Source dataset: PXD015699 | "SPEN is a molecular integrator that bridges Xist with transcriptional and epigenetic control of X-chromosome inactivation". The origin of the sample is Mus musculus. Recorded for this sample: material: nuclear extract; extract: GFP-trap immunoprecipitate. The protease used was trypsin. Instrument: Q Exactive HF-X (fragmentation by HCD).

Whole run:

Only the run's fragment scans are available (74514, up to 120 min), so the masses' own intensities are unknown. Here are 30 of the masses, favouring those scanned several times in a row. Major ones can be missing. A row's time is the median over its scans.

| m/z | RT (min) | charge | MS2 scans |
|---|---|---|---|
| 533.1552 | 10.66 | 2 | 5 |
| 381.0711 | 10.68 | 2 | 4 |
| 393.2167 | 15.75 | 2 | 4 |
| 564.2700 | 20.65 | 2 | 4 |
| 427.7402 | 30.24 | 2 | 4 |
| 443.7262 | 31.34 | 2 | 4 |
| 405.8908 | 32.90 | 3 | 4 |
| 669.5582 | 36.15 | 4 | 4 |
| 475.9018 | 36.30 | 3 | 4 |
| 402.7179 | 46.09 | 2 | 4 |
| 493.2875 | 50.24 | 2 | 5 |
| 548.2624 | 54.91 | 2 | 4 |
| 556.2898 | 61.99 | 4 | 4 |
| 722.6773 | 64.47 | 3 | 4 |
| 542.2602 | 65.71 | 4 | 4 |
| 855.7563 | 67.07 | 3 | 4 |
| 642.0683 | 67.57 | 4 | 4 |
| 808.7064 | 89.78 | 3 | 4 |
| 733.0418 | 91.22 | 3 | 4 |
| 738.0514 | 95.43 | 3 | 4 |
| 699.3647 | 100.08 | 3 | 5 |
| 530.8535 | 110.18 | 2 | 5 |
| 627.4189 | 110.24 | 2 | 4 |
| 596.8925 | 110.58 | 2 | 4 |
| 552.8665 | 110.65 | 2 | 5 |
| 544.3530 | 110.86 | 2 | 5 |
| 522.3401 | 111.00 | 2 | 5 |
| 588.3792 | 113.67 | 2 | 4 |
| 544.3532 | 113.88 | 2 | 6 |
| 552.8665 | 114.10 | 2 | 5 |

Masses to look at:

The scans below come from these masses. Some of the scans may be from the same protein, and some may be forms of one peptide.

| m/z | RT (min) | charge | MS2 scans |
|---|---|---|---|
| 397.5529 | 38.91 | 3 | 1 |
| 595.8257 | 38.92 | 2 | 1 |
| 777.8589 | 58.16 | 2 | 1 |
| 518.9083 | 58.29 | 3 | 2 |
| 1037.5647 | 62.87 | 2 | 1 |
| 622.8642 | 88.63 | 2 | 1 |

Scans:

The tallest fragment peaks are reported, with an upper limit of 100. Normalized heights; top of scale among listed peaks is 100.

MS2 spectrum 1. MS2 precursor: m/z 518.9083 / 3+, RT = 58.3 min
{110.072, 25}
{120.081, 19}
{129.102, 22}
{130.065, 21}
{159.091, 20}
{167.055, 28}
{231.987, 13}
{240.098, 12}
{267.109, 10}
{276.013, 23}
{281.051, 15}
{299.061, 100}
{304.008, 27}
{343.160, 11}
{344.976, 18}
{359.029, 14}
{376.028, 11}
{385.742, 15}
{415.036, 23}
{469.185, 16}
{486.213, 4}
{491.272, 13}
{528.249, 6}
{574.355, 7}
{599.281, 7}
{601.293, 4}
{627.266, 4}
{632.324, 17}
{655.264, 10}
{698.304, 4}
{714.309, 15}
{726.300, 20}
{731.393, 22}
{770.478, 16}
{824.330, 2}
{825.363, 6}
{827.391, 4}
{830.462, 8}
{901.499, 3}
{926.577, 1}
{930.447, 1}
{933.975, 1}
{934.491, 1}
Sequence: EQLDNQLDAYMSK (prob. 0.90)
From: Chromatin target of PRMT1 protein (Chtop, Q9CY57)
Fragment matches: 129.10: y1-H2O, 469.19: b4-NH3, 714.31: y6, 240.10: b2-H2O, 599.28: y5, 528.25: y4, 486.21: b4, 827.39: y7

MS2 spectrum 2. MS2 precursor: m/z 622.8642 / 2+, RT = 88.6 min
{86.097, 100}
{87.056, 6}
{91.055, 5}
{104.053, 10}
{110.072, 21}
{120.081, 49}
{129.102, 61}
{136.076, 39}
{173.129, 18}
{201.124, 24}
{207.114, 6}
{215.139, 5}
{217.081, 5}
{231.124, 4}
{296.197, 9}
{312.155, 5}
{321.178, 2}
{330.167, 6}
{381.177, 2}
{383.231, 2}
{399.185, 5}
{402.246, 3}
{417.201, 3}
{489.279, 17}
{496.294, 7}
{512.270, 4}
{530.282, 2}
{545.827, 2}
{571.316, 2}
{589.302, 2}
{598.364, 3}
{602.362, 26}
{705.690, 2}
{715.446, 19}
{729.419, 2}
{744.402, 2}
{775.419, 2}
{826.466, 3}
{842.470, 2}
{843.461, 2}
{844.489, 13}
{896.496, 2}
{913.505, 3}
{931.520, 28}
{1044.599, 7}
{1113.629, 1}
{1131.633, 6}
Sequence: LSLSEILSNIR (prob. 0.99)
From: Enhancer of polycomb homolog 2 (Epc2, Q8C0I4)
Fragment matches: 86.10: imm(L/I), 931.52: y8, 602.36: y5, 201.12: b2, 715.45: y6, 173.13: a2, 489.28: y4, 844.49: y7, 296.20: b3-H2O, 1044.60: y9, 330.17: LSE internal, 1131.63: y10, 87.06: imm(N), 217.08: SE internal, 312.16: LSE-H2O internal, 512.27: b5-H2O, 913.51: y8-H2O, 417.20: SLSE internal, 402.25: y3, 383.23: b4-H2O, 530.28: b5, 1113.63: y10-H2O

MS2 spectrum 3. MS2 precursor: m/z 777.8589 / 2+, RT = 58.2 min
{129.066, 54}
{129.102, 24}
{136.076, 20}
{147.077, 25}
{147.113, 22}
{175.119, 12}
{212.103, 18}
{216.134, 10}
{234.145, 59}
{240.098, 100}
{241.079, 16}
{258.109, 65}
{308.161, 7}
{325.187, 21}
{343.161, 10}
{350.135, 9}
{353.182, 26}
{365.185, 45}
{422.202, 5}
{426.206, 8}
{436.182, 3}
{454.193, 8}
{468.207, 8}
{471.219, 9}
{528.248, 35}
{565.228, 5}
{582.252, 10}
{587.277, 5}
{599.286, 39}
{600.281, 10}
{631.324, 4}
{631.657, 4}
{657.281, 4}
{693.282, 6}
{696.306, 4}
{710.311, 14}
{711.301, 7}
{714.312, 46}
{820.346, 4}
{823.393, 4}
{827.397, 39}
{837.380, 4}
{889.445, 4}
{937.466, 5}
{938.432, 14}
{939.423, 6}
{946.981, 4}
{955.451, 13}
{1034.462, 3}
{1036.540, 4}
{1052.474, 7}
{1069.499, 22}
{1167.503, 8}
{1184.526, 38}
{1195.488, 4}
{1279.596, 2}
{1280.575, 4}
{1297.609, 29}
Same neutral mass as scan 1, at another charge and at about the same time. Shared peaks include scan 1's y4, y5, y6 and y7.
Sequence: EQLDNQLDAYMSK (prob. 0.99)
From: Chromatin target of PRMT1 protein (Chtop, Q9CY57)
Fragment matches: 240.10: b2-H2O, 258.11: b2, 234.15: y2, 714.31: y6, 365.19: y3, 599.29: y5, 827.40: y7, 1184.53: y10, 528.25: y4, 1297.61: y11, 353.18: b3-H2O, 129.10: y1-H2O, 1069.50: y9, 147.11: y1, 136.08: imm(Y), 241.08: b2-NH3, 710.31: b6-H2O, 955.45: y8, 216.13: y2-H2O, 582.25: b5-H2O, 343.16: LDN internal, 471.22: QLDN internal, 350.14: DAY internal, 1167.50: y10-NH3, 468.21: b4-H2O, 711.30: b6-NH3, 1052.47: y9-NH3, 823.39: b7-H2O, 1280.58: y11-NH3, 696.31: y6-H2O, 1279.60: y11-H2O

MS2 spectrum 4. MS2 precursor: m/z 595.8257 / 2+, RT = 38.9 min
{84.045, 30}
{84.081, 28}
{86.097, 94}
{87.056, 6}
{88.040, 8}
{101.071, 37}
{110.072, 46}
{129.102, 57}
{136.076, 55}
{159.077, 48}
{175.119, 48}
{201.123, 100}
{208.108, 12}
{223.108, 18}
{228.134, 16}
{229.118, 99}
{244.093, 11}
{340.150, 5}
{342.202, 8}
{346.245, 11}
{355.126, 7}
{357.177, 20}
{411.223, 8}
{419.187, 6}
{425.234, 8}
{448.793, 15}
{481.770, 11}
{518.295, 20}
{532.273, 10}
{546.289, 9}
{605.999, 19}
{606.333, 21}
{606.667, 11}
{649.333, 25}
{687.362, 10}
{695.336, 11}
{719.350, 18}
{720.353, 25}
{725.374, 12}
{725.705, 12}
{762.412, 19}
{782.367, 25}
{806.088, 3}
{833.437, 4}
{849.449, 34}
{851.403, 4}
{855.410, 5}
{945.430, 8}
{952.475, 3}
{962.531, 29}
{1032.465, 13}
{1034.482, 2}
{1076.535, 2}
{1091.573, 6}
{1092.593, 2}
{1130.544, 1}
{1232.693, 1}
Sequence: VELSLMGDKAK (prob. 0.99)
From: A-kinase anchor protein 1, mitochondrial (Akap1, O08715)
Fragment matches: 201.12: a2, 229.12: b2, 86.10: imm(L/I), 129.10: y1-H2O, 849.45: y8, 84.05: imm(E-H2O), 962.53: y9, 84.08: imm(K-NH3), 649.33: y6, 518.30: y5, 762.41: y7, 481.77: y9 2+, 346.25: y3, 546.29: y10 2+, 425.23: y8 2+, 411.22: b4-H2O, 342.20: b3, 88.04: imm(D), 1091.57: y10

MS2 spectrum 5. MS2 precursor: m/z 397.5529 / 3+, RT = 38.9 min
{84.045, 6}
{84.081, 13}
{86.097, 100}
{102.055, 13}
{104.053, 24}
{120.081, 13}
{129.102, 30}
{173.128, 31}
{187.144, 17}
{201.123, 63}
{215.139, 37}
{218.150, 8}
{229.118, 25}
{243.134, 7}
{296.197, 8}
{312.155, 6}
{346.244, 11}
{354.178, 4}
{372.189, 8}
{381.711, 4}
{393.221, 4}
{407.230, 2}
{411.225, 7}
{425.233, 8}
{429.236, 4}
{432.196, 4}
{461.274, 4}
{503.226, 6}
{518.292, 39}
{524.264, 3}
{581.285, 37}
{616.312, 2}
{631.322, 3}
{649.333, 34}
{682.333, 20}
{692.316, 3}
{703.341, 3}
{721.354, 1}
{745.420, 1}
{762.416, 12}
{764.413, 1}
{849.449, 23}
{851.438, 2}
Same neutral mass as scan 4, in a different charge state and at about the same time. Shared peaks include scan 4's b2, y3, y5, y6, y7, y8 and y8 2+.
Sequence: VELSLMGDKAK (prob. 0.99)
From: A-kinase anchor protein 1, mitochondrial (Akap1, O08715)
Fragment matches: 86.10: imm(L/I), 201.12: a2, 518.29: y5, 215.14: EL-CO internal, 649.33: y6, 129.10: y1-H2O, 229.12: b2, 104.05: imm(M), 849.45: y8, 84.08: imm(K-NH3), 102.06: imm(E), 762.42: y7, 346.24: y3, 372.19: GDKA internal, 425.23: y8 2+, 218.15: y2, 243.13: EL internal, 411.23: b4-H2O, 84.05: imm(E-H2O), 461.27: y4, 381.71: y7 2+, 429.24: b4, 631.32: y6-H2O

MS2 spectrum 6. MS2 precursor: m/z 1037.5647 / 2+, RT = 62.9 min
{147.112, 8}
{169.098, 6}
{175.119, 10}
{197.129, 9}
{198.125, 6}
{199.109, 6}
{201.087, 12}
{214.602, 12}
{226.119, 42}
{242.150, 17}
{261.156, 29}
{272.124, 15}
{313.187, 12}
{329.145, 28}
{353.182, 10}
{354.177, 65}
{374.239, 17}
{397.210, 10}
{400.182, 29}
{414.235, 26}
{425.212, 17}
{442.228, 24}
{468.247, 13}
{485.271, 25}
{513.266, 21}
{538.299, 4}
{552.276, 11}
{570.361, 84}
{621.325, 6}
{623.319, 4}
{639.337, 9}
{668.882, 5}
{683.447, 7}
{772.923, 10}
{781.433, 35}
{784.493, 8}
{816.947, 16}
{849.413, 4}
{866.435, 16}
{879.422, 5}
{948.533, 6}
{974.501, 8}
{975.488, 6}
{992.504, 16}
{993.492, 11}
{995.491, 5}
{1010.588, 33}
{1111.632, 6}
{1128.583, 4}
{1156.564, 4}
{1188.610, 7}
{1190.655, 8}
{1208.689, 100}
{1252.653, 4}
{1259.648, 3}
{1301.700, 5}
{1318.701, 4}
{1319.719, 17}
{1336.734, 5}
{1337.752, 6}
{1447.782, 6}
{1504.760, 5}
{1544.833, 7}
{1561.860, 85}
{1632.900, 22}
Sequence: AEAGIAPQQPTPETLPVINK (prob. 0.99)
From: Enhancer of polycomb homolog 2 (Epc2, Q8C0I4)
Fragment matches: 1208.69: y11, 1561.86: y14, 570.36: y5, 354.18: PQQ internal, 226.12: PQ internal, 781.43: y14 2+, 1010.59: y9, 261.16: y2, 329.15: b4, 414.24: a5, 485.27: a6, 442.23: b5, 1632.90: y15, 513.27: b6, 242.15: AGI internal, 425.21: APQQ internal, 1319.72: y12-NH3, 374.24: y3, 816.95: y15 2+, 866.44: b9, 272.12: b3, 313.19: AGIA internal, 201.09: b2, 552.28: PQQPT internal, 772.92: y14-NH3 2+, 197.13: PV internal, 639.34: PTPETL internal, 147.11: y1, 784.49: y7, 1544.83: y14-NH3, 683.45: y6, 169.10: AP internal, 198.13: PQ-CO internal, 199.11: PT internal, 1447.78: y13-NH3, 1111.63: y10, 1336.73: y12, 1504.76: b15, 668.88: y12 2+, 849.41: b9-NH3

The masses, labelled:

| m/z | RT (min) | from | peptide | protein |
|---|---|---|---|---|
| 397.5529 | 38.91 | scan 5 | VELSLMGDKAK | Akap1 |
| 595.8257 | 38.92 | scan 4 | VELSLMGDKAK | Akap1 |
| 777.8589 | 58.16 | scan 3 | EQLDNQLDAYMSK | Chtop |
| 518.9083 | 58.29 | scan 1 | EQLDNQLDAYMSK | Chtop |
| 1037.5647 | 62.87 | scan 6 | AEAGIAPQQPTPETLPVINK | Epc2 |
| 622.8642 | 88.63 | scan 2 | LSLSEILSNIR | Epc2 |

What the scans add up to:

- Scans 2 and 6: 2 peptides of Enhancer of polycomb homolog 2 (Epc2, Q8C0I4). These scans cover residues 343-362 and 512-522 of its 808 residues.